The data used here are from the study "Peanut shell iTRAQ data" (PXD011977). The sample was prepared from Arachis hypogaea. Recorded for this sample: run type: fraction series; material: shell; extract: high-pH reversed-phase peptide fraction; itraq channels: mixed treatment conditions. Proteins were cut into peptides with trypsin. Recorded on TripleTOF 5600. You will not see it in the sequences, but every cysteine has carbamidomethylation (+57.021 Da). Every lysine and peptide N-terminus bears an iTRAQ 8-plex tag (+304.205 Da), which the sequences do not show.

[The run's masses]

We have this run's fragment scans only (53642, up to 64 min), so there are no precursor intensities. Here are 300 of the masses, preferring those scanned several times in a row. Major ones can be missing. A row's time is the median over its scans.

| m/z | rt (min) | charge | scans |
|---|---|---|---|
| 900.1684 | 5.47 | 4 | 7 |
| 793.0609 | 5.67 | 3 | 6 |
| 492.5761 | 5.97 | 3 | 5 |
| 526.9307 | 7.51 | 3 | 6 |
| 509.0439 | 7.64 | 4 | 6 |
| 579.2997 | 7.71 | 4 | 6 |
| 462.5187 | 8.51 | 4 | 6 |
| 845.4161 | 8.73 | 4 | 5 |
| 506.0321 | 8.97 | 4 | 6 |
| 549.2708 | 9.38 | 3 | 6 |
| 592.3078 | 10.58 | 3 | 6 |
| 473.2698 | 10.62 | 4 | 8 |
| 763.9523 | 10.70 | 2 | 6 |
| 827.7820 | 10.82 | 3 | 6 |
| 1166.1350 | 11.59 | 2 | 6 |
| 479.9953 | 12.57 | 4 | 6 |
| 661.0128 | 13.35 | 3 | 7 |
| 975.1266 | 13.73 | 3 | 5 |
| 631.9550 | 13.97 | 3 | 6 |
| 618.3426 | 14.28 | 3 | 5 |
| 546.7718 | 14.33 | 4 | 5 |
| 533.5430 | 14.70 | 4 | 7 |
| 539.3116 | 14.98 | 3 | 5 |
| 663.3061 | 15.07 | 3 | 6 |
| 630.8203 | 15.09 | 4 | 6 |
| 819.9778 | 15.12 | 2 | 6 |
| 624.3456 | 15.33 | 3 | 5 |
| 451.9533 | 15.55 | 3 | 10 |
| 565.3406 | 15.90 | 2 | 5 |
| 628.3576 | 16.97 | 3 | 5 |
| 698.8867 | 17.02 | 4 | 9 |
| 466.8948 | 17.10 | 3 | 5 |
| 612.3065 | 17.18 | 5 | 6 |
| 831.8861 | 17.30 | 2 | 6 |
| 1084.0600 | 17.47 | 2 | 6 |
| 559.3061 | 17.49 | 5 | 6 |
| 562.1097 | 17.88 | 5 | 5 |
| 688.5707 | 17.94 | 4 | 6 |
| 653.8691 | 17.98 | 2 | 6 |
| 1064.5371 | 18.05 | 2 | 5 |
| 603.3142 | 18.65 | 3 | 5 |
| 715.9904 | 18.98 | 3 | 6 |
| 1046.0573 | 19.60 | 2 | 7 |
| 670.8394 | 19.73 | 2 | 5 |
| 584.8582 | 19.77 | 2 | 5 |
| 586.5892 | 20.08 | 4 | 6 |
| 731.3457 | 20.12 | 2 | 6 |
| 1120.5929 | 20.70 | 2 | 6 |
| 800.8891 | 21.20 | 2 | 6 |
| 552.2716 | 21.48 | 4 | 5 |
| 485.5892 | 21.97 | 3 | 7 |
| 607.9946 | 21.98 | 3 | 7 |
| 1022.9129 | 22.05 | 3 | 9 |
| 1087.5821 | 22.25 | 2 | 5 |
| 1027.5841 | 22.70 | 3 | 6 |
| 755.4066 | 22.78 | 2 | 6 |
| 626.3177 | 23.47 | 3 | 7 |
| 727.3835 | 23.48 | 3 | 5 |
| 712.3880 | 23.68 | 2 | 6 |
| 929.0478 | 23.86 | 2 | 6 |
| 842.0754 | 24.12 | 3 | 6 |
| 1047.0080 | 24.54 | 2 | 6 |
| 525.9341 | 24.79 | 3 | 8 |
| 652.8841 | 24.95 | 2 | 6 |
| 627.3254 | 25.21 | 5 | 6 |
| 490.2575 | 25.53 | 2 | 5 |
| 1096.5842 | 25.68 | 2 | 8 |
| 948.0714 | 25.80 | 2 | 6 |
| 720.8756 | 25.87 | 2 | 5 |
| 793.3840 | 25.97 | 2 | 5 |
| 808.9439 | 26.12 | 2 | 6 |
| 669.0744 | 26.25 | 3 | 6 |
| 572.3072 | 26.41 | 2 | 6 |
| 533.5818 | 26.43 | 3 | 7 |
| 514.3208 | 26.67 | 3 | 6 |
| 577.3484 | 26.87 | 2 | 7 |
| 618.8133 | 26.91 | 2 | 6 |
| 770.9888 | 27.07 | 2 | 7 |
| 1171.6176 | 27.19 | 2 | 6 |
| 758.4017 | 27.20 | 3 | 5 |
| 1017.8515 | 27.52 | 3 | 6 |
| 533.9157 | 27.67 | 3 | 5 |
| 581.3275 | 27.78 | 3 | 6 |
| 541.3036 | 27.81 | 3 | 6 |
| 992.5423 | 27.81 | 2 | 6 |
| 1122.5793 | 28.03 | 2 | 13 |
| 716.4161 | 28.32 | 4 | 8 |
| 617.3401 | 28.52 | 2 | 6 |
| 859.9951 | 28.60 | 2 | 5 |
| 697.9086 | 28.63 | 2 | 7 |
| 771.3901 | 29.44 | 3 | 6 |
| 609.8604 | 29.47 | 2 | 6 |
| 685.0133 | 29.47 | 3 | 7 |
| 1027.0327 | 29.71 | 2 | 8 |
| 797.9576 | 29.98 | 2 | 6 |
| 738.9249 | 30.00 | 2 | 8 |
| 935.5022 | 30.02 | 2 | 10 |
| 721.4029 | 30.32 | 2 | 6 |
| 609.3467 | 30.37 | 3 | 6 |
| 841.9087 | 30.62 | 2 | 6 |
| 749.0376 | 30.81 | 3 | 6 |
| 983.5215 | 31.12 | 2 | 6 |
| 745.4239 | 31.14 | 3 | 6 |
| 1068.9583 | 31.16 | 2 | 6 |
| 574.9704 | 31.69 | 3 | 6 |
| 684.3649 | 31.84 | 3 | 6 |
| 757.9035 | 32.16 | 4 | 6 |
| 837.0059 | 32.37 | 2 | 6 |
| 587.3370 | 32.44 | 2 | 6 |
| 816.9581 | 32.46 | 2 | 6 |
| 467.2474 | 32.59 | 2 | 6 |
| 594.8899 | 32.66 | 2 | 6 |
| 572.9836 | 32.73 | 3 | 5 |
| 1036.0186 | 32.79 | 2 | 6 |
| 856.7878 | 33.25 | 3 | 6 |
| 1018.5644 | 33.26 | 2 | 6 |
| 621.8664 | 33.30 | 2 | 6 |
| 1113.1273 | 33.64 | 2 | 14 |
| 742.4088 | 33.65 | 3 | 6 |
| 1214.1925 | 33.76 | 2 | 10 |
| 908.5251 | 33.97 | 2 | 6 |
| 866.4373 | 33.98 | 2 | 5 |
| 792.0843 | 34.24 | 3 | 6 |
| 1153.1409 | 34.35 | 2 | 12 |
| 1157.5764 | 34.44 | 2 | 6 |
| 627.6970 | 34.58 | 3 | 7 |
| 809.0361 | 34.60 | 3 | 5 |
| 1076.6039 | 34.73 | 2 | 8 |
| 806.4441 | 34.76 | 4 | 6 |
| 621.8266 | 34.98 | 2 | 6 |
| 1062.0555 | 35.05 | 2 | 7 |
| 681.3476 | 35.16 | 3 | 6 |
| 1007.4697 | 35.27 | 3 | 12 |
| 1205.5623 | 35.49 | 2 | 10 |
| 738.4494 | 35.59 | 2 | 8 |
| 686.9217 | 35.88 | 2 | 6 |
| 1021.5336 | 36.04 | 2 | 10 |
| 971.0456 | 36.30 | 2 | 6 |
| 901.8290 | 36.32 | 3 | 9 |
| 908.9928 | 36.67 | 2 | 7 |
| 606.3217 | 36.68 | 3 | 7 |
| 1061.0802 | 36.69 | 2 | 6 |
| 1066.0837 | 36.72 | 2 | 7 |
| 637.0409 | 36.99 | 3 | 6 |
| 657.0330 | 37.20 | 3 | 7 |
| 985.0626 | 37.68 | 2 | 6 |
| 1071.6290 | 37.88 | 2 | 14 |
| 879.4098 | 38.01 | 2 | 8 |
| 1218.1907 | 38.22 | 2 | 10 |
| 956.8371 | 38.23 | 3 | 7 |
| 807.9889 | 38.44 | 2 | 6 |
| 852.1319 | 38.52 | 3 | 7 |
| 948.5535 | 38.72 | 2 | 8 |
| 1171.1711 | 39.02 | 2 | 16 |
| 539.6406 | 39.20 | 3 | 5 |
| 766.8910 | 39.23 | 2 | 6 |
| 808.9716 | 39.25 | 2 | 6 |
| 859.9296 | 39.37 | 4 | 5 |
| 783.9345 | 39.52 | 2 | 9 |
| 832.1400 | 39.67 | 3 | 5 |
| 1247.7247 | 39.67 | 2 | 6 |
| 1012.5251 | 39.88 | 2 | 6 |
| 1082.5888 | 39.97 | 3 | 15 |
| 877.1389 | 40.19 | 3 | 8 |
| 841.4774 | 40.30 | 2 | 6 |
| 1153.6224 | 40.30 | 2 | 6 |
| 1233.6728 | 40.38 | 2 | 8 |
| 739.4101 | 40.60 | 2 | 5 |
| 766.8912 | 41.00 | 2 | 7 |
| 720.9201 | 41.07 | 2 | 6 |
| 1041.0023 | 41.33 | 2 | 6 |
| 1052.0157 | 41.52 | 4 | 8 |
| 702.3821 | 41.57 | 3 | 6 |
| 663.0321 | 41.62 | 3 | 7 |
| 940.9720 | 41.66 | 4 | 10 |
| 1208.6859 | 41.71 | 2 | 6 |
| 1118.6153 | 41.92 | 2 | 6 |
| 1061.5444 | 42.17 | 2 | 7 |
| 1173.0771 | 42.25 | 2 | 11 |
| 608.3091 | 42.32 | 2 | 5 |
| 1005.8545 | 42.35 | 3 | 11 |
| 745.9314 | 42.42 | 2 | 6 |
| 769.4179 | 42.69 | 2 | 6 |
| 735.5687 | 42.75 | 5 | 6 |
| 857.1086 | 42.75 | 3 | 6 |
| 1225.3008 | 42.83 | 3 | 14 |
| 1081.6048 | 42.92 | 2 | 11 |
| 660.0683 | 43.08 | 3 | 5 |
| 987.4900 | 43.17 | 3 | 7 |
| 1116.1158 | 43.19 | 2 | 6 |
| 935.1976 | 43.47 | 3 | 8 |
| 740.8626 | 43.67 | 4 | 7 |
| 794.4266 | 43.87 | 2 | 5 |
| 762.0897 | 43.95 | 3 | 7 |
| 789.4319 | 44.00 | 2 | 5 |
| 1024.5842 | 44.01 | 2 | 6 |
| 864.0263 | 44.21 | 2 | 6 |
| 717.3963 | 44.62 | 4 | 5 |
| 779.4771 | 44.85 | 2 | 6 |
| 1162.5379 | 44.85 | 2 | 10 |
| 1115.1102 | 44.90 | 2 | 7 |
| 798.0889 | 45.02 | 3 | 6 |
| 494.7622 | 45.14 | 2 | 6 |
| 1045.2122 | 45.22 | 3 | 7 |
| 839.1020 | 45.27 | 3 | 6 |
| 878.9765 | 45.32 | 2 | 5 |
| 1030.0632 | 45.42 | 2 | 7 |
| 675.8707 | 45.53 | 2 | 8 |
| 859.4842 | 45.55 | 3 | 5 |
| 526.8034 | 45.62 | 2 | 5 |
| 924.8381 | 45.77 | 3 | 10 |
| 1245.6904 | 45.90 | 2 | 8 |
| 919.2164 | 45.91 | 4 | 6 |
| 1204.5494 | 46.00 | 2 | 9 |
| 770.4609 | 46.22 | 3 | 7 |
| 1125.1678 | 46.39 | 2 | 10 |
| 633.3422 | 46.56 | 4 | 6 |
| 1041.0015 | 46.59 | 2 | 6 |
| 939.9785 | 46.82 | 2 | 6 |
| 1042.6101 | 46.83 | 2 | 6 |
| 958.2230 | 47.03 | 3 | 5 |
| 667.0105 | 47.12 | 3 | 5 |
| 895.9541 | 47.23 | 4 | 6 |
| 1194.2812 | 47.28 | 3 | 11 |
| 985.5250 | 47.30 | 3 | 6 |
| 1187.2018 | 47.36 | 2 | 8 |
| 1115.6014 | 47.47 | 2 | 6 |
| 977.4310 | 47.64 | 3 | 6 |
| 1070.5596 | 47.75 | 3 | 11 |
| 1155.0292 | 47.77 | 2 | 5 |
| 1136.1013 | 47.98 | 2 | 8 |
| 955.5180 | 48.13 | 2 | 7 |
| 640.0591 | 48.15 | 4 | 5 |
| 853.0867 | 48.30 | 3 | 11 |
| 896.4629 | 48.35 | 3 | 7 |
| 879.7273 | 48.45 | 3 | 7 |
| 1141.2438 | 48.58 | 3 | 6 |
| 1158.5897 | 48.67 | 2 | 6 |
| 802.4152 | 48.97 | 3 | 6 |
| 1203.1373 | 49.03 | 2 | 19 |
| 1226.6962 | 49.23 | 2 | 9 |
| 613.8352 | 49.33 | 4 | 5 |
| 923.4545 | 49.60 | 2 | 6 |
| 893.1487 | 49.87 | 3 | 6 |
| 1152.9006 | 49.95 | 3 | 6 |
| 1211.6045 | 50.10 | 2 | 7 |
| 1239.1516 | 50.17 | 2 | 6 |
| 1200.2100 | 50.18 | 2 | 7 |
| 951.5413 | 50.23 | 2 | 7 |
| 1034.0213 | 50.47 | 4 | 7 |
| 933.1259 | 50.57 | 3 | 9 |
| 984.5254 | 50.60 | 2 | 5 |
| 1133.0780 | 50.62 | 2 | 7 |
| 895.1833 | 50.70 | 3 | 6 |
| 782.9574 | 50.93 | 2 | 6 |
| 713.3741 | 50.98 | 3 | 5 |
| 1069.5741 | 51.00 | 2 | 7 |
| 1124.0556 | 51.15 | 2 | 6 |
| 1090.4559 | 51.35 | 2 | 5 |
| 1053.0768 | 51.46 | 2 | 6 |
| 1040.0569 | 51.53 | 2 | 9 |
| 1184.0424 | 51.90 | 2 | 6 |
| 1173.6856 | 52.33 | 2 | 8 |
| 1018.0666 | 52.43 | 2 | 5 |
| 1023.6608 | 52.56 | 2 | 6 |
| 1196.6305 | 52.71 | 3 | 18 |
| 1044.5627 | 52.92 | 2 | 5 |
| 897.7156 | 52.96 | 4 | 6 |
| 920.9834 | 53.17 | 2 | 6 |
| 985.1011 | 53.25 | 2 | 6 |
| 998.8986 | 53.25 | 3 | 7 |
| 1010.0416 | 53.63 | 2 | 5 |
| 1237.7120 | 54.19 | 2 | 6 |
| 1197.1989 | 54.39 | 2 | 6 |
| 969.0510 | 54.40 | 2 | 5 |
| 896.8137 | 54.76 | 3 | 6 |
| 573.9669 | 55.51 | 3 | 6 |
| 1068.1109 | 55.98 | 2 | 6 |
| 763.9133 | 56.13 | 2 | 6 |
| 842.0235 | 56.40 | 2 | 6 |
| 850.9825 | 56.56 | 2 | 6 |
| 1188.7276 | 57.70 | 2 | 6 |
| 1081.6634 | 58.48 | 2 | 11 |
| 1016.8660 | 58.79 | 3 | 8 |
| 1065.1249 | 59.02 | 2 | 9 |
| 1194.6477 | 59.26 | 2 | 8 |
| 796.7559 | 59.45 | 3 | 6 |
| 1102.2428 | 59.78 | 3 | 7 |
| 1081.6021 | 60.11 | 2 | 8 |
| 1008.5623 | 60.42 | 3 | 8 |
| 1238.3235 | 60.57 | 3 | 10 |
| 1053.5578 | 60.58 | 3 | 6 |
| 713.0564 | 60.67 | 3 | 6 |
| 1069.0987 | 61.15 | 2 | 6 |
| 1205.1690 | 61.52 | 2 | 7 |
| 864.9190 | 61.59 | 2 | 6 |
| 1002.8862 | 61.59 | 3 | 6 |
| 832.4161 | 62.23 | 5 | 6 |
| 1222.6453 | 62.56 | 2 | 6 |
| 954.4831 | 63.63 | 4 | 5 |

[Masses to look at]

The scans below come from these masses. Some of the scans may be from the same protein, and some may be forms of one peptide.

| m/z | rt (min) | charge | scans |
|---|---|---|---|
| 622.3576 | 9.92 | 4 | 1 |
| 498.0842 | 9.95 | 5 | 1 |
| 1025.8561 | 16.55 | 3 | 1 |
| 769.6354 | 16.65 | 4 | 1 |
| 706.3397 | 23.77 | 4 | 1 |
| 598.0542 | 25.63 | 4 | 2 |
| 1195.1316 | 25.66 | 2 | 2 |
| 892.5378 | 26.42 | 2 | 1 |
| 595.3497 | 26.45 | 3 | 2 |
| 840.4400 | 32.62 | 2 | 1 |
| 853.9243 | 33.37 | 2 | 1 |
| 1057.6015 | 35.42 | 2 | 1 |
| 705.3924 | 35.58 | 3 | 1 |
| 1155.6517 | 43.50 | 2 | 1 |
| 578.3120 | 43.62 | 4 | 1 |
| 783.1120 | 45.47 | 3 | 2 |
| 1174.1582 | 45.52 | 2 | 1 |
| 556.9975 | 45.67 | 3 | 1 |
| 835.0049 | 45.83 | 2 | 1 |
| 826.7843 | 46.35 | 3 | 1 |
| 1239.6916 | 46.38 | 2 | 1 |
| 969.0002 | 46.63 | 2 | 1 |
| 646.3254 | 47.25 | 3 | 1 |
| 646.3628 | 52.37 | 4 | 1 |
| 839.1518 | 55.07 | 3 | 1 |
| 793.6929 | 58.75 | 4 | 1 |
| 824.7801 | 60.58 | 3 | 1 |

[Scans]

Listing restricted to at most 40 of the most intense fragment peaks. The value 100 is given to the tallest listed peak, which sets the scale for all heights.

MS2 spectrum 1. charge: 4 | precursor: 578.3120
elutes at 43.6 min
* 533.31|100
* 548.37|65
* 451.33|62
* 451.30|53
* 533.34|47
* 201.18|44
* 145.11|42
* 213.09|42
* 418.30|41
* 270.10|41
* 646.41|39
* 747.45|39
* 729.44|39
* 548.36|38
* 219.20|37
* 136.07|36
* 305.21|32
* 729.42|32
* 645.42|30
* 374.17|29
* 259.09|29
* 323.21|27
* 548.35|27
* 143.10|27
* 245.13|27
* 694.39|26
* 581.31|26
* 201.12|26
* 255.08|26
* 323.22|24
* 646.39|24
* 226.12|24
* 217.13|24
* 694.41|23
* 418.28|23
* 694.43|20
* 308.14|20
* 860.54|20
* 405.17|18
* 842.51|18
Assignments:
- y1, 451.33
- y2, 548.37
- y3, 645.42
- b1, 418.30
- b2, 533.31
- b3, 646.41
- b4, 747.45
- b5, 860.54
- b4-18, 729.44
- Imm-Y, 136.07
Possible sequences:
* IDITLPDGYPFEPPK, firm, 99%
Source protein: E2 ubiquitin-conjugating enzyme (Ahy_A08g041189, A0A445C1Y5)

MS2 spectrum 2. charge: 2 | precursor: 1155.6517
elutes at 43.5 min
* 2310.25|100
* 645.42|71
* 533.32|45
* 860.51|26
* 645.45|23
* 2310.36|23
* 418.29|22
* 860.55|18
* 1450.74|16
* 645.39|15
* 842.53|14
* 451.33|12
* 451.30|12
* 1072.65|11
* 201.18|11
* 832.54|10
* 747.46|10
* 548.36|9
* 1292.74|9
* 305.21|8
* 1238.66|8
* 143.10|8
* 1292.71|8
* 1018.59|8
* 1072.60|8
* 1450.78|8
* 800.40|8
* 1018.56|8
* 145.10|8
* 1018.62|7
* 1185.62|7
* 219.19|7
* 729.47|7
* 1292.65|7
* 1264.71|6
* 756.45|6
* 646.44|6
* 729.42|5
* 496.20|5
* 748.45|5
Same neutral mass as scan 1, at another charge and at about the same time. Shared peaks include that scan's b1, b2, b4, b5, y2 and y3.
Assignments:
- y2, 548.36
- y3, 645.42
- y6, 1018.59
- y8, 1238.66
- y10, 1450.74
- b1, 418.29
- b2, 533.32
- b4, 747.46
- b5, 860.55
- b7, 1072.60
- b9, 1292.71
- y4-18, 756.45
- b5-18, 842.53
- a5, 832.54
- p, 2310.25
- intact tag, 305.21
Possible sequences:
* IDITLPDGYPFEPPK, firm, 99%
Source protein: E2 ubiquitin-conjugating enzyme (Ahy_A08g041189, A0A445C1Y5)

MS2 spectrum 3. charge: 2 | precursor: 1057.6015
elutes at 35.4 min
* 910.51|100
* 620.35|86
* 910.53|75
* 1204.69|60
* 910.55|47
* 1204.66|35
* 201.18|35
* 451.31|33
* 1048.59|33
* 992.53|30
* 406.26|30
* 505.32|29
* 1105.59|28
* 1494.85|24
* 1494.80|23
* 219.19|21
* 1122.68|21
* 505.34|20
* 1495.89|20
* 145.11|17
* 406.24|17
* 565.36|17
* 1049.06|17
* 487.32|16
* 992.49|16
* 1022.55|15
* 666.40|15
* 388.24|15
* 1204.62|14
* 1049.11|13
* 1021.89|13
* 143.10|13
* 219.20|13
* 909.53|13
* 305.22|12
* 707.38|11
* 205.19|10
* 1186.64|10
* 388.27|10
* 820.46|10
Assignments:
- y1, 451.31
- y2, 565.36
- y3, 666.40
- y5, 910.53
- y7, 1122.68
- y11, 1494.85
- b1, 406.26
- b2, 505.32
- b3, 620.35
- b4, 707.38
- b5, 820.46
- b7, 992.53
- b8, 1105.59
- b9, 1204.66
- b2-18, 487.32
- b9-18, 1186.64
- p-18^2, 1048.59
- p-17^2, 1049.06
Possible sequences:
* TVN(+0.98)SLGDLVPFTNK, firm, 99%
Source protein: allene-oxide cyclase (Ahy_Scaffold8g108482, A0A444WNM3)

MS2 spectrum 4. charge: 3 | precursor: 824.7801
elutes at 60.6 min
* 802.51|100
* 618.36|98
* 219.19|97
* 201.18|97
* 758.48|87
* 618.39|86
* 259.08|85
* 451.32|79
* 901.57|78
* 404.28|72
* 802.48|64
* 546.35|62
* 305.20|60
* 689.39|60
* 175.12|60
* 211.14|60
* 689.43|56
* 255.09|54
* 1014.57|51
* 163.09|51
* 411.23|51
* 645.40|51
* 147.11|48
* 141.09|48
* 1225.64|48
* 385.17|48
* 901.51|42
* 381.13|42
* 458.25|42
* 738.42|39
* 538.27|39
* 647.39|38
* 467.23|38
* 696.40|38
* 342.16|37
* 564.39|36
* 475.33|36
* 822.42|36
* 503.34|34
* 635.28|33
Assignments:
- y1, 175.12
- y6, 738.42
- b1, 404.28
- b3, 618.39
- b4, 689.43
- b5, 802.51
- b6, 901.57
- PLAE internal, 411.23
- FQYV internal, 538.27
Possible sequences:
* VVDALVPLAEM(+15.99)FQYVSTLR picked at isotope +1, fair, 70%
* VVDALVPLAEM(+15.99)FQ(+0.98)YVSTLR, speculative, 10%
Source protein: Elongation factor G, chloroplastic (Ahy_B01g053859, A0A445ASQ8), if the peptide is right

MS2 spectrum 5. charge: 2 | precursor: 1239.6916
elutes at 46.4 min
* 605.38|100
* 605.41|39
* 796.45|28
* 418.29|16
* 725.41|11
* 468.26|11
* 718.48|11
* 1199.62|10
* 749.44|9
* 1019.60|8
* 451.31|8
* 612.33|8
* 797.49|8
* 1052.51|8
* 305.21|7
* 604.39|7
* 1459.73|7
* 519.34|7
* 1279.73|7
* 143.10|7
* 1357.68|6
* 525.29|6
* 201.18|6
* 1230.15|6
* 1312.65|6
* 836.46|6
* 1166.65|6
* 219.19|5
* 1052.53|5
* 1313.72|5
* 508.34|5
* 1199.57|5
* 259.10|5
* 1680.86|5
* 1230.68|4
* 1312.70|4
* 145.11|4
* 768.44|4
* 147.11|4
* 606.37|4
Assignments:
- y2, 508.34
- y3, 605.38
- y4, 718.48
- y7, 1019.60
- y8, 1166.65
- y9, 1279.73
- b1, 418.29
- b2, 519.34
- b4, 749.44
- b5, 836.46
- b7, 1052.53
- b8, 1199.62
- b9, 1312.70
- b10, 1459.73
- p-18^2, 1230.68
Possible sequences:
* LTTESSEFLFSDVIPGK, firm, 99%
Source protein: Carbohydrate-binding-like fold protein (Ahy_A06g027131, A0A445CMQ2)

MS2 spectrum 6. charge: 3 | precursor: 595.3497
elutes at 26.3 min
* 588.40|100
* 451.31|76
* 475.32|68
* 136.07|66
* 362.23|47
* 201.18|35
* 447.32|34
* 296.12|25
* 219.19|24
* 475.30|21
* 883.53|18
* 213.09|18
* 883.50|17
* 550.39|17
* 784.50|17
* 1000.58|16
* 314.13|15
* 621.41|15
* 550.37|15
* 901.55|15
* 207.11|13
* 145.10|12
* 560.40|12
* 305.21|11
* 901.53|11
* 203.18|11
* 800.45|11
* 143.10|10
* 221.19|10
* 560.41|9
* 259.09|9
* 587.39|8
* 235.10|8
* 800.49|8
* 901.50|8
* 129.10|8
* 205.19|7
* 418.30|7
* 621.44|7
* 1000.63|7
Assignments:
- y1, 451.31
- y2, 550.39
- y4, 784.50
- b1, 362.23
- b2, 475.32
- b3, 588.40
- b5, 800.49
- b6, 901.53
- b7, 1000.58
- b6-18, 883.53
- a2, 447.32
- a3, 560.41
- PD internal, 213.09
- PDT-18 internal, 296.12
- PDT internal, 314.13
- Imm-Y, 136.07
- intact tag, 305.21
Possible sequences:
* GLLPDTVYAVK, firm, 99%
Source protein: Carbohydrate-binding-like fold protein (Ahy_A06g027131, A0A445CMQ2)

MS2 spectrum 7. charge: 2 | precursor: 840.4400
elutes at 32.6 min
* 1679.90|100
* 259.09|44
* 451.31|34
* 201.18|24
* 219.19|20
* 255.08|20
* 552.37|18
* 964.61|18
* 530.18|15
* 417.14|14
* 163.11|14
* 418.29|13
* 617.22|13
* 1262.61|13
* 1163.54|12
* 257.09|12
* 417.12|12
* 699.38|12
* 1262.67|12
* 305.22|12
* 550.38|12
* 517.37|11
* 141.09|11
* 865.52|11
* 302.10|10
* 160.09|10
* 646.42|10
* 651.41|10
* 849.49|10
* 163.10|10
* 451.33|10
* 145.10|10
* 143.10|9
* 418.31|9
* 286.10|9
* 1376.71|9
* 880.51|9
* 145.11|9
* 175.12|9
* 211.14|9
Assignments:
- y1, 175.12
- y6, 699.38
- y10, 1163.54
- y11, 1262.61
- b1, 418.29
- b2, 517.37
- b3, 646.42
Possible sequences:
* LVEMGFPEAQVR, good, 90%
Source protein: E2 ubiquitin-conjugating enzyme (Ahy_A08g041189, A0A445C1Y5)

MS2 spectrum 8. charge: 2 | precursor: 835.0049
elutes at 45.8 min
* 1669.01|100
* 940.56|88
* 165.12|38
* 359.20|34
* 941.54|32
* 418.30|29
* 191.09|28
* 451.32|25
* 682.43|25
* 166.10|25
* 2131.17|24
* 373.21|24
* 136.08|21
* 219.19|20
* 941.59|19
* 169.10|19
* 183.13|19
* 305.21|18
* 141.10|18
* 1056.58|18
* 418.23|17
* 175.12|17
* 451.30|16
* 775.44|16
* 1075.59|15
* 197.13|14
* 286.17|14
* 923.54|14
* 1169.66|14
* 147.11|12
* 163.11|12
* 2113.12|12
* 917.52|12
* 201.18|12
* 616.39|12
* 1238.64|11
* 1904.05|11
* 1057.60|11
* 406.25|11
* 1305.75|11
Assignments:
- y1, 451.32
- b1, 418.30
- p, 1669.01
- Imm-Y, 136.08
Possible sequences:
* ILYTFYLK, tentative, 45%
* LLFGCPLLK, speculative, 10%
* LSIQRQMGK, speculative, 10%
Source protein: allene-oxide cyclase (Ahy_Scaffold8g108482, A0A444WNM3), if the peptide is right

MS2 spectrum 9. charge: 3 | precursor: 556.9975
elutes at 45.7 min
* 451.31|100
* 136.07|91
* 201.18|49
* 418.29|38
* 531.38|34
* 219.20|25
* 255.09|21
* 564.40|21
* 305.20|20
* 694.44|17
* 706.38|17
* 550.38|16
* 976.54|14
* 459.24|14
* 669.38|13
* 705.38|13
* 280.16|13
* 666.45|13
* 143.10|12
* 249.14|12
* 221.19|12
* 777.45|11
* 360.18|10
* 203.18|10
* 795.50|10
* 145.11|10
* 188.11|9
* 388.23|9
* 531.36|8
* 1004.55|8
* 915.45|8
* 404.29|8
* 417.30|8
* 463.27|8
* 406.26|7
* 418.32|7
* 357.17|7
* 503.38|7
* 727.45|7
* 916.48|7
Assignments:
- y1, 451.31
- y2, 564.40
- y3, 727.45
- b1, 418.29
- b2, 531.38
- b3, 694.44
- b4, 795.50
- a2, 503.38
- a3, 666.45
- Imm-Y, 136.07
Possible sequences:
* ILYTFYLK, firm, 99%
Source protein: allene-oxide cyclase (Ahy_Scaffold8g108482, A0A444WNM3)

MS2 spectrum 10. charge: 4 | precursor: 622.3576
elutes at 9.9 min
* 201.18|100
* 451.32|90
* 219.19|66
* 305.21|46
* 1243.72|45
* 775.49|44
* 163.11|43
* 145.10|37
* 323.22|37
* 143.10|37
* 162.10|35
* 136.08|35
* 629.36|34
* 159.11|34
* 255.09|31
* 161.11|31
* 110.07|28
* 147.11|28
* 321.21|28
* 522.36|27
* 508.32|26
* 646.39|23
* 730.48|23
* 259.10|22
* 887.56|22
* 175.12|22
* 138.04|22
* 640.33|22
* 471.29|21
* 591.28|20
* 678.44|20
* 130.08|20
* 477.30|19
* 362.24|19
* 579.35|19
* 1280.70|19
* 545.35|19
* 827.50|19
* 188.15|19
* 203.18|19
Assignments:
- y1, 451.32
- y4, 678.44
- y5, 775.49
- b3, 646.39
- b9^2, 640.33
- b3-17, 629.36
- p^2, 1243.72
- intact tag, 305.21
Possible sequences:
* RGQINSFGDKPGGLK, good, 90%
Source protein: Elongation factor G, chloroplastic (Ahy_B01g053859, A0A445ASQ8)

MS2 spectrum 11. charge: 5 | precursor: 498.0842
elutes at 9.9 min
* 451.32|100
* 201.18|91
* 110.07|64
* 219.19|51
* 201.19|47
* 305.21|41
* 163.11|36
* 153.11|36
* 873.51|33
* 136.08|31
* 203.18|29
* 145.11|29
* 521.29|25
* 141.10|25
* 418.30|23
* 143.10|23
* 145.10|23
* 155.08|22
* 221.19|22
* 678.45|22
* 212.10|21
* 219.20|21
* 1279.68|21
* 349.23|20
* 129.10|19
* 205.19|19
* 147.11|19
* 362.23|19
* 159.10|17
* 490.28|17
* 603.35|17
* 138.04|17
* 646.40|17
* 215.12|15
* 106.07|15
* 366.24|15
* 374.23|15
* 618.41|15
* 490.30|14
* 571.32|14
The same neutral mass as scan 10, at another charge and at about the same time. Recurring here: scan 10's b3, y1 and y4.
Assignments:
- y1, 451.32
- y4, 678.45
- b3, 646.40
- b5, 873.51
- b9, 1279.68
- b10^3, 571.32
- a3, 618.41
- intact tag, 305.21
Possible sequences:
* RGQINSFGDKPGGLK, good, 90%
Source protein: Elongation factor G, chloroplastic (Ahy_B01g053859, A0A445ASQ8)

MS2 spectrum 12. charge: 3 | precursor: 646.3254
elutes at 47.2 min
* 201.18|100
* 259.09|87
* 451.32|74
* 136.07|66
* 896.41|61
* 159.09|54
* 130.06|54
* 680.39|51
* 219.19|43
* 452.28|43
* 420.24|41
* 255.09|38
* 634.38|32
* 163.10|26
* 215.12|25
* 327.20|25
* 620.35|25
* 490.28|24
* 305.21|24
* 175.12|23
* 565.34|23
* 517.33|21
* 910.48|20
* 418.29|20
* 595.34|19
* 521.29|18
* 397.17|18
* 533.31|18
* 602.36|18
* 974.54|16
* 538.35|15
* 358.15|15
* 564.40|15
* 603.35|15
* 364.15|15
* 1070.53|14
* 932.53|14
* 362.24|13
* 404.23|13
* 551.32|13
Assignments:
- y1, 175.12
- y8, 896.41
- b1, 452.28
- b3, 680.39
- y4-18, 490.28
- b5-18, 910.48
- Imm-Y, 136.07
- intact tag, 305.21
Possible sequences:
* FIDFTIGDESGYIR, fair, 70%
* DTCAGNSDFTLK, speculative, 20%
Source protein: La protein (Ahy_B10g104983, A0A444X700), if the peptide is right

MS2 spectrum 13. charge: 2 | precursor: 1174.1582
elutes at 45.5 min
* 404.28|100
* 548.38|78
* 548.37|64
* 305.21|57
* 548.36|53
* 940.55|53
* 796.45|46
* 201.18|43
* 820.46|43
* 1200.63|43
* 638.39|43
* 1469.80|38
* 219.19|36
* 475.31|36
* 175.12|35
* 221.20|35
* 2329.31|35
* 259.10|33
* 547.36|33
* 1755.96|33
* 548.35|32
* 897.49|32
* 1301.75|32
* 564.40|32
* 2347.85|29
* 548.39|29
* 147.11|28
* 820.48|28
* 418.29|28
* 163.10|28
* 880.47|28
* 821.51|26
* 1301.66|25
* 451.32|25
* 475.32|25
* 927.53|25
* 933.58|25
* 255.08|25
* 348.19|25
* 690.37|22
Assignments:
- y1, 451.32
- y2, 548.37
- y5, 820.48
- y6, 933.58
- b1, 404.28
- b2, 475.32
- b3, 638.39
- b5, 796.45
- b6, 897.49
- b9, 1200.63
- FVT internal, 348.19
Possible sequences:
* VAYSATGFVTLLSGQPK, firm, 99%
Source protein: Carbohydrate-binding-like fold protein (Ahy_A06g027131, A0A445CMQ2)

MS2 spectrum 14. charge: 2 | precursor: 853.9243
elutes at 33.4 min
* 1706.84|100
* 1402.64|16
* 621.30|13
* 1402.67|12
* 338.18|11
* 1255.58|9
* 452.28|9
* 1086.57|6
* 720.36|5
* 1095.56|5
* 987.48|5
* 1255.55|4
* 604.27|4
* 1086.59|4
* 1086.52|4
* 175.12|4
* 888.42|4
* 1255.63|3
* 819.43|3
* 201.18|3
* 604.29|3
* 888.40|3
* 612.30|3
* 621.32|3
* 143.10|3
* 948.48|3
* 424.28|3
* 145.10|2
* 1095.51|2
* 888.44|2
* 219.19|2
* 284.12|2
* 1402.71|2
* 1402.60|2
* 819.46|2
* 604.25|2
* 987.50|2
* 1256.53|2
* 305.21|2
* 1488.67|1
Assignments:
- y1, 175.12
- y2, 338.18
- y5, 621.30
- y6, 720.36
- y7, 819.43
- y8, 948.48
- y9, 1095.56
- y10, 1255.58
- b1, 452.28
- b2, 612.30
- b4, 888.42
- b5, 987.48
- b6, 1086.57
- y5-17, 604.27
- a1, 424.28
- p, 1706.84
- PGE internal, 284.12
Possible sequences:
* FCFEVVPGEYR, firm, 99%
Source protein: a variant or close relative of Carbohydrate-binding-like fold protein (Ahy_A06g027131, A0A445CMQ2)

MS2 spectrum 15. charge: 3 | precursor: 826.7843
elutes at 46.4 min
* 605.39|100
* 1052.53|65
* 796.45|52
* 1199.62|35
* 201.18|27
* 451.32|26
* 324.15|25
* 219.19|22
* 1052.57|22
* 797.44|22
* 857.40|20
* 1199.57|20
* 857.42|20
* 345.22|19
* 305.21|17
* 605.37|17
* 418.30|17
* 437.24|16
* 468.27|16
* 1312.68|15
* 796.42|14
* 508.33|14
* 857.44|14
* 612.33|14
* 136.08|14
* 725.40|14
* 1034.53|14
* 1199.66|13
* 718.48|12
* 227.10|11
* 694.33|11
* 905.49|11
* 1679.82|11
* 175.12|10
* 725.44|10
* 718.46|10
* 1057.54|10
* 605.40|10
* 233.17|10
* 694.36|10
The same neutral mass as scan 5, in a different charge state and at about the same time. Shared peaks include that scan's b1, b7, b8, b9, y2, y3 and y4.
Assignments:
- y1, 451.32
- y2, 508.33
- y3, 605.40
- y4, 718.48
- b1, 418.30
- b7, 1052.53
- b8, 1199.62
- b9, 1312.68
- b6-18, 905.49
- b7-18, 1034.53
- intact tag, 305.21
Possible sequences:
* LTTESSEFLFSDVIPGK, firm, 99%
Source protein: Carbohydrate-binding-like fold protein (Ahy_A06g027131, A0A445CMQ2)

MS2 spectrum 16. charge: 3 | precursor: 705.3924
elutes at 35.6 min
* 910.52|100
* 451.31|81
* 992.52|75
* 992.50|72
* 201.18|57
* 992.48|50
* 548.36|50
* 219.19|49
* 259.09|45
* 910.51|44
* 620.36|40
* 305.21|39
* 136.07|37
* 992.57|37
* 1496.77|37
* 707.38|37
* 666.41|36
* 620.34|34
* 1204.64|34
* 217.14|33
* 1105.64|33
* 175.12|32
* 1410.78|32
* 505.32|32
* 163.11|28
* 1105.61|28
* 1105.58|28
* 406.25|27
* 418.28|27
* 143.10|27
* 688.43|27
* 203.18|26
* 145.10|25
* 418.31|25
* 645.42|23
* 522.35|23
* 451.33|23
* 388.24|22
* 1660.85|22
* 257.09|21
Same neutral mass as scan 3, in a different charge state and at about the same time. The peaks in common include scan 3's b3, b4, b7, b8, y3 and y5.
Assignments:
- y3, 666.41
- y5, 910.52
- b3, 620.36
- b4, 707.38
- b7, 992.52
- b8, 1105.61
- y6-17, 992.57
- y7-17, 1105.64
Possible sequences:
* TVN(+0.98)SLGDLVPFTNK, tentative, 50%
Source protein: allene-oxide cyclase (Ahy_Scaffold8g108482, A0A444WNM3), if the peptide is right

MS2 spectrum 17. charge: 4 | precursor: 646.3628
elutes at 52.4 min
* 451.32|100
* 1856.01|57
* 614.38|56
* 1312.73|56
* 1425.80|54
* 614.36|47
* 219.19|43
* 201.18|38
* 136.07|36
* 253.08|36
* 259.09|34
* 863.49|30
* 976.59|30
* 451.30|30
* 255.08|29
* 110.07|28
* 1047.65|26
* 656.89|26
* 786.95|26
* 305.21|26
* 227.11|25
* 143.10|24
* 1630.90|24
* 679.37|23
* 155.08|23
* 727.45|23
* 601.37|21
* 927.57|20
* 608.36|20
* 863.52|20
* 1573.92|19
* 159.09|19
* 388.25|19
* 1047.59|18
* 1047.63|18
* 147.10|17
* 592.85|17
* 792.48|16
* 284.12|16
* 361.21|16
Assignments:
- y1, 451.32
- y2, 614.38
- y3, 727.45
- b3, 608.36
- b5, 792.48
- b6, 863.52
- b7, 976.59
- b8, 1047.63
- b9^2, 592.85
- b10, 1312.73
- b10^2, 656.89
- b12^2, 786.95
- b15, 1856.01
- GP internal, 155.08
- GPE internal, 284.12
- Imm-H, 110.07
- Imm-Y, 136.07
- intact tag, 305.21
Possible sequences:
* TTTALAIAHQLFGPELYK, firm, 99%
Source protein: AAA+ ATPase domain-containing protein (Ahy_A07g033764, A0A445CA11)

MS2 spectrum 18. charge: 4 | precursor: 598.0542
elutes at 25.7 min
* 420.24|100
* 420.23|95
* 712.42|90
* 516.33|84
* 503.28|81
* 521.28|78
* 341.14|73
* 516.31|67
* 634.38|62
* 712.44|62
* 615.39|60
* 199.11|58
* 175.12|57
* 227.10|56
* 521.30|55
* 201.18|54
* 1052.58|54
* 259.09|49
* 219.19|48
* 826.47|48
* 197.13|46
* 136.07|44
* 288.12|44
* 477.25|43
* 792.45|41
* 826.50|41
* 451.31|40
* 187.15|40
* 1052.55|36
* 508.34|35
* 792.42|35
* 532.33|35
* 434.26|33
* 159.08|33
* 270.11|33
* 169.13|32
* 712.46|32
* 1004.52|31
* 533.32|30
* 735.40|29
Assignments:
- y1, 175.12
- y4, 516.31
- y5, 615.39
- y6, 712.44
- y7, 826.47
- y9, 1052.58
- b1, 420.24
- b2, 521.28
- b3, 634.38
- b5, 792.45
- b2-18, 503.28
- b7-18, 1004.52
- TGE internal, 288.12
Possible sequences:
* DTITGETLSDPENPVVLER, firm, 99%
Source protein: Elongation factor G, chloroplastic (Ahy_B01g053859, A0A445ASQ8)

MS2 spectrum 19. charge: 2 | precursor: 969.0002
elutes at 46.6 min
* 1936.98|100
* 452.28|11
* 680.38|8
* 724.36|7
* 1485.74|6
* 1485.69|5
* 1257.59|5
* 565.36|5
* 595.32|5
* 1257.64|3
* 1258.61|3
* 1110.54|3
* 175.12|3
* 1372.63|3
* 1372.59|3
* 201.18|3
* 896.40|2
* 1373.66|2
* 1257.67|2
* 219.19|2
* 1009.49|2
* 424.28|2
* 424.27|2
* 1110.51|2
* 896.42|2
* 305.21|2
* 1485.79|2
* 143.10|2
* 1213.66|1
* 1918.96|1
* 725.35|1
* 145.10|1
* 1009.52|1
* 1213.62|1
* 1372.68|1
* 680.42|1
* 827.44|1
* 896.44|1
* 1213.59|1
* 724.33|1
Assignments:
- y1, 175.12
- y5, 595.32
- y6, 724.36
- y8, 896.42
- y9, 1009.49
- y10, 1110.54
- y11, 1257.59
- y12, 1372.63
- y13, 1485.74
- b1, 452.28
- b2, 565.36
- b3, 680.38
- b4, 827.44
- b8, 1213.62
- a1, 424.28
- p, 1936.98
- intact tag, 305.21
Possible sequences:
* FIDFTIGDESGYIR, firm, 99%
Source protein: La protein (Ahy_B10g104983, A0A444X700)

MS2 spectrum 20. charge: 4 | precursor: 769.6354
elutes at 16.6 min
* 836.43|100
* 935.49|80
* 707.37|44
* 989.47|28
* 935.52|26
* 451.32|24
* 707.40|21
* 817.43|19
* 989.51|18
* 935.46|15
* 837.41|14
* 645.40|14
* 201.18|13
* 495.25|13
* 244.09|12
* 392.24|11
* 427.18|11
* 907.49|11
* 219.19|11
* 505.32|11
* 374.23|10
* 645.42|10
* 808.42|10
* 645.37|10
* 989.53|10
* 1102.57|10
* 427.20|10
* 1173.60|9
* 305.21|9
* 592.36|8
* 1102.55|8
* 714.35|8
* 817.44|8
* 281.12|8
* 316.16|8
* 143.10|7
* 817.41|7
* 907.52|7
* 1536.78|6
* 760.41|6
Assignments:
- y1, 451.32
- y3, 645.40
- y5, 817.44
- b1, 392.24
- b3, 592.36
- b5, 836.43
- b6, 935.49
- a6, 907.49
- GAD internal, 244.09
Possible sequences:
* SISDEVPSNQGGADQLAIGNGN(+0.98)GHK picked at isotope +1, good, 85%
Source protein: La protein (Ahy_B10g104983, A0A444X700)

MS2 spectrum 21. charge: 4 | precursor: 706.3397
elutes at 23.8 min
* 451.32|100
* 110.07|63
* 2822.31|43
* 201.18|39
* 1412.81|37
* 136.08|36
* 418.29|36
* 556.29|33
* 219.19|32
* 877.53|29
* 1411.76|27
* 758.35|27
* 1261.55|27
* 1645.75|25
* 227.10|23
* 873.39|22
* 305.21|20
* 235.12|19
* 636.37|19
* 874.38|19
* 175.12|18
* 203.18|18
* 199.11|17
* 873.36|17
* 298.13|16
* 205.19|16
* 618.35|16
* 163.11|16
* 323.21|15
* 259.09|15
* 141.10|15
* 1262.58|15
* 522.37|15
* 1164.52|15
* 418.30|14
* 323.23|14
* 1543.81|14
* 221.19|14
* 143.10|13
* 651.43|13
Assignments:
- y1, 175.12
- y4, 556.29
- y6, 758.35
- y7, 873.36
- y10, 1164.52
- y11, 1261.55
- y15, 1645.75
- b1, 418.30
- b3, 636.37
- b5, 877.53
- b3-18, 618.35
- b11-18, 1543.81
- Imm-H, 110.07
- Imm-Y, 136.08
Possible sequences:
* IMSLQYHPEASPGPHDSDYAFR, good, 90%
Source protein: carbamoyl-phosphate synthase (glutamine-hydrolyzing) (Ahy_B10g102265, A0A444X1R7)

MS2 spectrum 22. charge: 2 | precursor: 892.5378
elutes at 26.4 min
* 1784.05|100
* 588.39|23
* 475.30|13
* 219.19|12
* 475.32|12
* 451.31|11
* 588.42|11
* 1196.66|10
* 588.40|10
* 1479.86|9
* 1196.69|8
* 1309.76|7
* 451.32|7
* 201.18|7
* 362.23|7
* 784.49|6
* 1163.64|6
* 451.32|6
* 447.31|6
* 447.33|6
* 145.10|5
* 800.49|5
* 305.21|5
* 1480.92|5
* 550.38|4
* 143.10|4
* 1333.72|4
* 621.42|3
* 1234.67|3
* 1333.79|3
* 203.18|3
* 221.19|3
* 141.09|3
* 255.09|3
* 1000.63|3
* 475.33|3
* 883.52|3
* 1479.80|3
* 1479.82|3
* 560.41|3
Same neutral mass as scan 6, in a different charge state and at about the same time. Shared peaks include that scan's b2, b3, b5, y1, y2 and y4.
Assignments:
- y1, 451.32
- y2, 550.38
- y3, 621.42
- y4, 784.49
- y8, 1196.69
- y9, 1309.76
- b2, 475.32
- b3, 588.40
- b5, 800.49
- b8, 1163.64
- b9, 1234.67
- b10, 1333.79
- b6-18, 883.52
- a2, 447.33
- a3, 560.41
- intact tag, 305.21
Possible sequences:
* GLLPDTVYAVK, firm, 99%
Source protein: Carbohydrate-binding-like fold protein (Ahy_A06g027131, A0A445CMQ2)

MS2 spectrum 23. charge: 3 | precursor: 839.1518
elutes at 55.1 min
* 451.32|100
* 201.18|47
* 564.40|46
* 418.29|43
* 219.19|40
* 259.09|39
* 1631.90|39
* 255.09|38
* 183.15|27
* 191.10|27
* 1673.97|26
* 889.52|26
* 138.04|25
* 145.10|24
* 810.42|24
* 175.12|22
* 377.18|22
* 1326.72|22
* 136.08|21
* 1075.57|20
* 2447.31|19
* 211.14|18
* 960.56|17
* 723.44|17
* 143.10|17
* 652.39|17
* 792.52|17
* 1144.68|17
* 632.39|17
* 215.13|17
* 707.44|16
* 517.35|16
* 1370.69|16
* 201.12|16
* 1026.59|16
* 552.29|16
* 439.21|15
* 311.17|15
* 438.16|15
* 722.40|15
Assignments:
- y1, 451.32
- y2, 564.40
- b1, 418.29
- b3, 652.39
- b4, 723.44
- Imm-Y, 136.08
Possible sequences:
* LAYAILFPDPSTSASLLK, fair, 80%
Source protein: Uncharacterized protein (Ahy_A03g011275, A0A445DQ99), if the peptide is right

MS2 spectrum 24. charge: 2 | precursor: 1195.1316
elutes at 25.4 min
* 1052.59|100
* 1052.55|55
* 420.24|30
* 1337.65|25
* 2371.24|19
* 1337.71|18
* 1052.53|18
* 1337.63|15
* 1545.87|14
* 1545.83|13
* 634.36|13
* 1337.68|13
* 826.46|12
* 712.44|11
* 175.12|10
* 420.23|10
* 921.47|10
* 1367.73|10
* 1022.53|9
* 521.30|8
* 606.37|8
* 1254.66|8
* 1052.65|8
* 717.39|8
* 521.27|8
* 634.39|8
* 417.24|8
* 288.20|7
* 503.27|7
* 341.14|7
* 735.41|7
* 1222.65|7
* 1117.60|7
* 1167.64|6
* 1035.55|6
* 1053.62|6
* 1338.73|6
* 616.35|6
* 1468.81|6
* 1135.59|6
The same neutral mass as scan 18, in a different charge state and at about the same time. Shared peaks include scan 18's b1, y1, y6 and y9.
Assignments:
- y1, 175.12
- y3, 417.24
- y6, 712.44
- y9, 1052.59
- y12, 1367.73
- b1, 420.24
- b3, 634.36
- b4, 735.41
- b6, 921.47
- b7, 1022.53
- b8, 1135.59
- b9, 1222.65
- b10, 1337.68
- y9-17, 1035.55
- b3-18, 616.35
- b4-18, 717.39
- b8-18, 1117.60
- a3, 606.37
Possible sequences:
* DTITGETLSDPENPVVLER, firm, 99%
Source protein: Elongation factor G, chloroplastic (Ahy_B01g053859, A0A445ASQ8)

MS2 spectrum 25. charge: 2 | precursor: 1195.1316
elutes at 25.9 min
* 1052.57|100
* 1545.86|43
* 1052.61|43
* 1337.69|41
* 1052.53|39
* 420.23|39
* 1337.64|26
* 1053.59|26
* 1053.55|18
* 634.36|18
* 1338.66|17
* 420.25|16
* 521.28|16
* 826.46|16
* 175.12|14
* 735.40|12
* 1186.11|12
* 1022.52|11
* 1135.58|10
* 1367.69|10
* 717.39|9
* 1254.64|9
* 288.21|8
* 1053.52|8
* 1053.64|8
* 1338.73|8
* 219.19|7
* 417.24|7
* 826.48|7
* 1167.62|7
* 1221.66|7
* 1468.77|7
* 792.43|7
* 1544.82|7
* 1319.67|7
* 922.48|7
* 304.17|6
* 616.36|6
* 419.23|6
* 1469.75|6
Same precursor as scan 24 and at about the same time. Recurring here: scan 24's b1, b3, b4, b7, b10, y1, y3 and y9.
Assignments:
- y1, 175.12
- y2, 304.17
- y3, 417.24
- y7, 826.48
- y9, 1052.57
- y10, 1167.62
- y11, 1254.64
- y12, 1367.69
- y13, 1468.77
- b1, 420.23
- b2, 521.28
- b3, 634.36
- b4, 735.40
- b5, 792.43
- b7, 1022.52
- b10, 1337.69
- b3-18, 616.36
- b4-18, 717.39
- b10-18, 1319.67
- p-18^2, 1186.11
Possible sequences:
* DTITGETLSDPENPVVLER, firm, 99%
Source protein: Elongation factor G, chloroplastic (Ahy_B01g053859, A0A445ASQ8)

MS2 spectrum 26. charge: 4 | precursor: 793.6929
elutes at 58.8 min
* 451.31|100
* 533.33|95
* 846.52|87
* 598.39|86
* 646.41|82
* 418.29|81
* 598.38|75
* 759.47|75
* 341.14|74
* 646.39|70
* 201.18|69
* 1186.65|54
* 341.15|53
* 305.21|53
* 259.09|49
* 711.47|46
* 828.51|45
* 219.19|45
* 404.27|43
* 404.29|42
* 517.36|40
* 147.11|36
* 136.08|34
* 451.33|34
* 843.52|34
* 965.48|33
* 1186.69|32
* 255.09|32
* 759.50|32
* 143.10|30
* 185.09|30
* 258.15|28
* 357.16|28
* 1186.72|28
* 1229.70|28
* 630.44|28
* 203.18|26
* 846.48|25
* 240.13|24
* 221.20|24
Assignments:
- y1, 451.31
- y2, 598.39
- y3, 711.47
- y8, 1229.70
- b1, 404.29
- b2, 533.33
- b3, 646.41
- b4, 759.50
- b5, 846.52
- b9, 1186.65
- b5-18, 828.51
- VSA internal, 258.15
- Imm-Y, 136.08
Possible sequences:
* VELLSPAGDVVSAVLTSPSGNYLFK, good, 90%
Source protein: Carbohydrate-binding-like fold protein (Ahy_A06g027131, A0A445CMQ2)

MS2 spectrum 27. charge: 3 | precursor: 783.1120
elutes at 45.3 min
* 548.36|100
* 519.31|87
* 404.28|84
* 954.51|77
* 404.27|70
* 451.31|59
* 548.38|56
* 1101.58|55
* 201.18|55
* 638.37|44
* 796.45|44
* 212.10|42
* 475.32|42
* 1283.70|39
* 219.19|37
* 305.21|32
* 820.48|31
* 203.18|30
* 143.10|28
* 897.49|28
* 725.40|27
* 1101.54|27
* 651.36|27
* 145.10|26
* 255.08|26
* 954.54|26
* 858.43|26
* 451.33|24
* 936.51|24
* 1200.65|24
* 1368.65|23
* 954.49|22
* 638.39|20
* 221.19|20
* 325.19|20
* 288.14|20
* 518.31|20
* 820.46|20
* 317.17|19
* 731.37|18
The same neutral mass as scan 13, at another charge and at about the same time. The peaks in common include scan 13's b2, b3, b5, b6, b9, y1, y2 and y5.
Assignments:
- y1, 451.31
- y2, 548.38
- y5, 820.48
- b1, 404.28
- b2, 475.32
- b3, 638.39
- b4, 725.40
- b5, 796.45
- b6, 897.49
- b7, 954.51
- b8, 1101.58
- b9, 1200.65
- b7-18, 936.51
- b10-18, 1283.70
- intact tag, 305.21
Possible sequences:
* VAYSATGFVTLLSGQPK, firm, 99%
Source protein: Carbohydrate-binding-like fold protein (Ahy_A06g027131, A0A445CMQ2)

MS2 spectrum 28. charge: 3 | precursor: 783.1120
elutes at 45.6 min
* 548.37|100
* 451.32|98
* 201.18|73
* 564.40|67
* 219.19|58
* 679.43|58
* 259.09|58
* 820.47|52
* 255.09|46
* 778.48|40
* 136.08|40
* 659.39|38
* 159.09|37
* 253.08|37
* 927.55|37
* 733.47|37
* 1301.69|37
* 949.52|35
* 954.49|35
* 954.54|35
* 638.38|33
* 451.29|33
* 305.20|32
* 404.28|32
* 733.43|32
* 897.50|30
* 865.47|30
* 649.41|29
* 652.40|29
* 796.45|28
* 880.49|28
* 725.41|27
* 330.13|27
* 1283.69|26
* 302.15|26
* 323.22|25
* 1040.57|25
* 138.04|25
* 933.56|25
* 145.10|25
Same precursor as scan 27 and at about the same time. The peaks in common include that scan's b1, b3, b4, b5, b6, y1, y2 and y5.
Assignments:
- y1, 451.32
- y2, 548.37
- y5, 820.47
- y6, 933.56
- b1, 404.28
- b3, 638.38
- b4, 725.41
- b5, 796.45
- b6, 897.50
- b7, 954.54
- b10, 1301.69
- b10-18, 1283.69
- Imm-Y, 136.08
Possible sequences:
* VAYSATGFVTLLSGQPK, firm, 99%
Source protein: Carbohydrate-binding-like fold protein (Ahy_A06g027131, A0A445CMQ2)

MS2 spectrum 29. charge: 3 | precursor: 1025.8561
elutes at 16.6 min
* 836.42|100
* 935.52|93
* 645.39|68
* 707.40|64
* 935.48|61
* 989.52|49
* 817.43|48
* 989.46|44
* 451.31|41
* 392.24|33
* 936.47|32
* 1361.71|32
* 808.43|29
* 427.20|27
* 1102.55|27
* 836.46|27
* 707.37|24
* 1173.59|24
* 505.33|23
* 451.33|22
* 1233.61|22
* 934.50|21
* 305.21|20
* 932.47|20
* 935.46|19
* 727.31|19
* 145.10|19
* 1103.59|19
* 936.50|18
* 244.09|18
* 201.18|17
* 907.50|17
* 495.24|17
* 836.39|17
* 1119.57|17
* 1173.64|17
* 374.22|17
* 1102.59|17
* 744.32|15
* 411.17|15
Assignments:
- y1, 451.31
- y3, 645.39
- y5, 817.43
- y11^2, 707.40
- b1, 392.24
- b2, 505.33
- b4, 707.37
- b5, 836.42
- b6, 935.48
- b8, 1119.57
- b9, 1233.61
- a6, 907.50
Possible sequences:
* SISDEVPSNQGGADQLAIGNGN(+0.98)GHK picked at isotope +1, good, 85%
Source protein: La protein (Ahy_B10g104983, A0A444X700)

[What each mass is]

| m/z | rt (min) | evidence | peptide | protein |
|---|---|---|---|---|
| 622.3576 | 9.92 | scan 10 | RGQINSFGDKPGGLK | Elongation factor G, chloroplastic (A0A445ASQ8) |
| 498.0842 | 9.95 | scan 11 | RGQINSFGDKPGGLK | Elongation factor G, chloroplastic (A0A445ASQ8) |
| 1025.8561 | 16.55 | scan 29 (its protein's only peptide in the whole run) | SISDEVPSNQGGADQLAIGNGN(+0.98)GHK picked at isotope +1 | La protein (A0A444X700) (rests on one peptide) |
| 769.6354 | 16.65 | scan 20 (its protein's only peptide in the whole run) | SISDEVPSNQGGADQLAIGNGN(+0.98)GHK picked at isotope +1 | La protein (A0A444X700) (rests on one peptide) |
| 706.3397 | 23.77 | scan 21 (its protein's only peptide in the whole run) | IMSLQYHPEASPGPHDSDYAFR | carbamoyl-phosphate synthase (glutamine-hydrolyzing) (A0A444X1R7) (rests on one peptide) |
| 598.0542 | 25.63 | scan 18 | DTITGETLSDPENPVVLER | Elongation factor G, chloroplastic (A0A445ASQ8) |
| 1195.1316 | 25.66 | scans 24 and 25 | DTITGETLSDPENPVVLER | Elongation factor G, chloroplastic (A0A445ASQ8) |
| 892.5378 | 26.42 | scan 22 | GLLPDTVYAVK | Carbohydrate-binding-like fold protein (A0A445CMQ2) |
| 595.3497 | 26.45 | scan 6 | GLLPDTVYAVK | Carbohydrate-binding-like fold protein (A0A445CMQ2) |
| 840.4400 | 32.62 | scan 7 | LVEMGFPEAQVR | E2 ubiquitin-conjugating enzyme (A0A445C1Y5) |
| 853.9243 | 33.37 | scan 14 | FCFEVVPGEYR | a variant or close relative of Carbohydrate-binding-like fold protein (A0A445CMQ2) |
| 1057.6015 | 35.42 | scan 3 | TVN(+0.98)SLGDLVPFTNK | allene-oxide cyclase (A0A444WNM3) |
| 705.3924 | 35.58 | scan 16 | TVN(+0.98)SLGDLVPFTNK (uncertain) | allene-oxide cyclase (A0A444WNM3), if the peptide is right |
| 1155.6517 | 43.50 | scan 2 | IDITLPDGYPFEPPK | E2 ubiquitin-conjugating enzyme (A0A445C1Y5) |
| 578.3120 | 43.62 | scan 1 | IDITLPDGYPFEPPK | E2 ubiquitin-conjugating enzyme (A0A445C1Y5) |
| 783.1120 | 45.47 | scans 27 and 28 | VAYSATGFVTLLSGQPK | Carbohydrate-binding-like fold protein (A0A445CMQ2) |
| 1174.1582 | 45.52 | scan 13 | VAYSATGFVTLLSGQPK | Carbohydrate-binding-like fold protein (A0A445CMQ2) |
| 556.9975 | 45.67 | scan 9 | ILYTFYLK | allene-oxide cyclase (A0A444WNM3) |
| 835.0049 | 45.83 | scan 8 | ILYTFYLK (only a guess) | allene-oxide cyclase (A0A444WNM3), if the peptide is right |
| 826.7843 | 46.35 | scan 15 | LTTESSEFLFSDVIPGK | Carbohydrate-binding-like fold protein (A0A445CMQ2) |
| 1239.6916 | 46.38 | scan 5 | LTTESSEFLFSDVIPGK | Carbohydrate-binding-like fold protein (A0A445CMQ2) |
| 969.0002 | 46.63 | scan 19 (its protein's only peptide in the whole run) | FIDFTIGDESGYIR | La protein (A0A444X700) (rests on one peptide) |
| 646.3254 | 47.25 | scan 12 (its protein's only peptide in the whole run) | FIDFTIGDESGYIR (uncertain) | La protein (A0A444X700), if the peptide is right (rests on one peptide) |
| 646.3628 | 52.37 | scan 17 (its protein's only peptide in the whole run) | TTTALAIAHQLFGPELYK | AAA+ ATPase domain-containing protein (A0A445CA11) (rests on one peptide) |
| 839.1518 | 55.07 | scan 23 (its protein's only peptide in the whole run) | LAYAILFPDPSTSASLLK (uncertain) | Uncharacterized protein (A0A445DQ99), if the peptide is right (rests on one peptide) |
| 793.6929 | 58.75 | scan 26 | VELLSPAGDVVSAVLTSPSGNYLFK | Carbohydrate-binding-like fold protein (A0A445CMQ2) |
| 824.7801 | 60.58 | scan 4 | VVDALVPLAEM(+15.99)FQYVSTLR picked at isotope +1 (uncertain) | Elongation factor G, chloroplastic (A0A445ASQ8), if the peptide is right |

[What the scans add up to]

- Scans 1, 2 and 7: 2 peptides of E2 ubiquitin-conjugating enzyme (Ahy_A08g041189, A0A445C1Y5). These scans cover residues 54-68 and 179-190 of its 208 residues.
- Scans 3 and 9: 2 peptides of allene-oxide cyclase (Ahy_Scaffold8g108482, A0A444WNM3). These scans cover residues 157-170 and 256-263 of its 303 residues. Scans 8 and 16 may belong here too.
- Scans 5, 6, 13, 14, 15, 22, 26, 27 and 28: 5 peptides of Carbohydrate-binding-like fold protein (Ahy_A06g027131, A0A445CMQ2) or of its close relatives.
- Scans 10, 11, 18, 24 and 25: 2 peptides of Elongation factor G, chloroplastic (Ahy_B01g053859, A0A445ASQ8). These scans cover residues 467-485 and 712-726 of its 781 residues. Scan 4 may belong here too.
- Scans 19, 20 and 29: 2 peptides of La protein (Ahy_B10g104983, A0A444X700). These scans cover residues 239-263 and 363-376 of its 468 residues. Scan 12 may belong here too.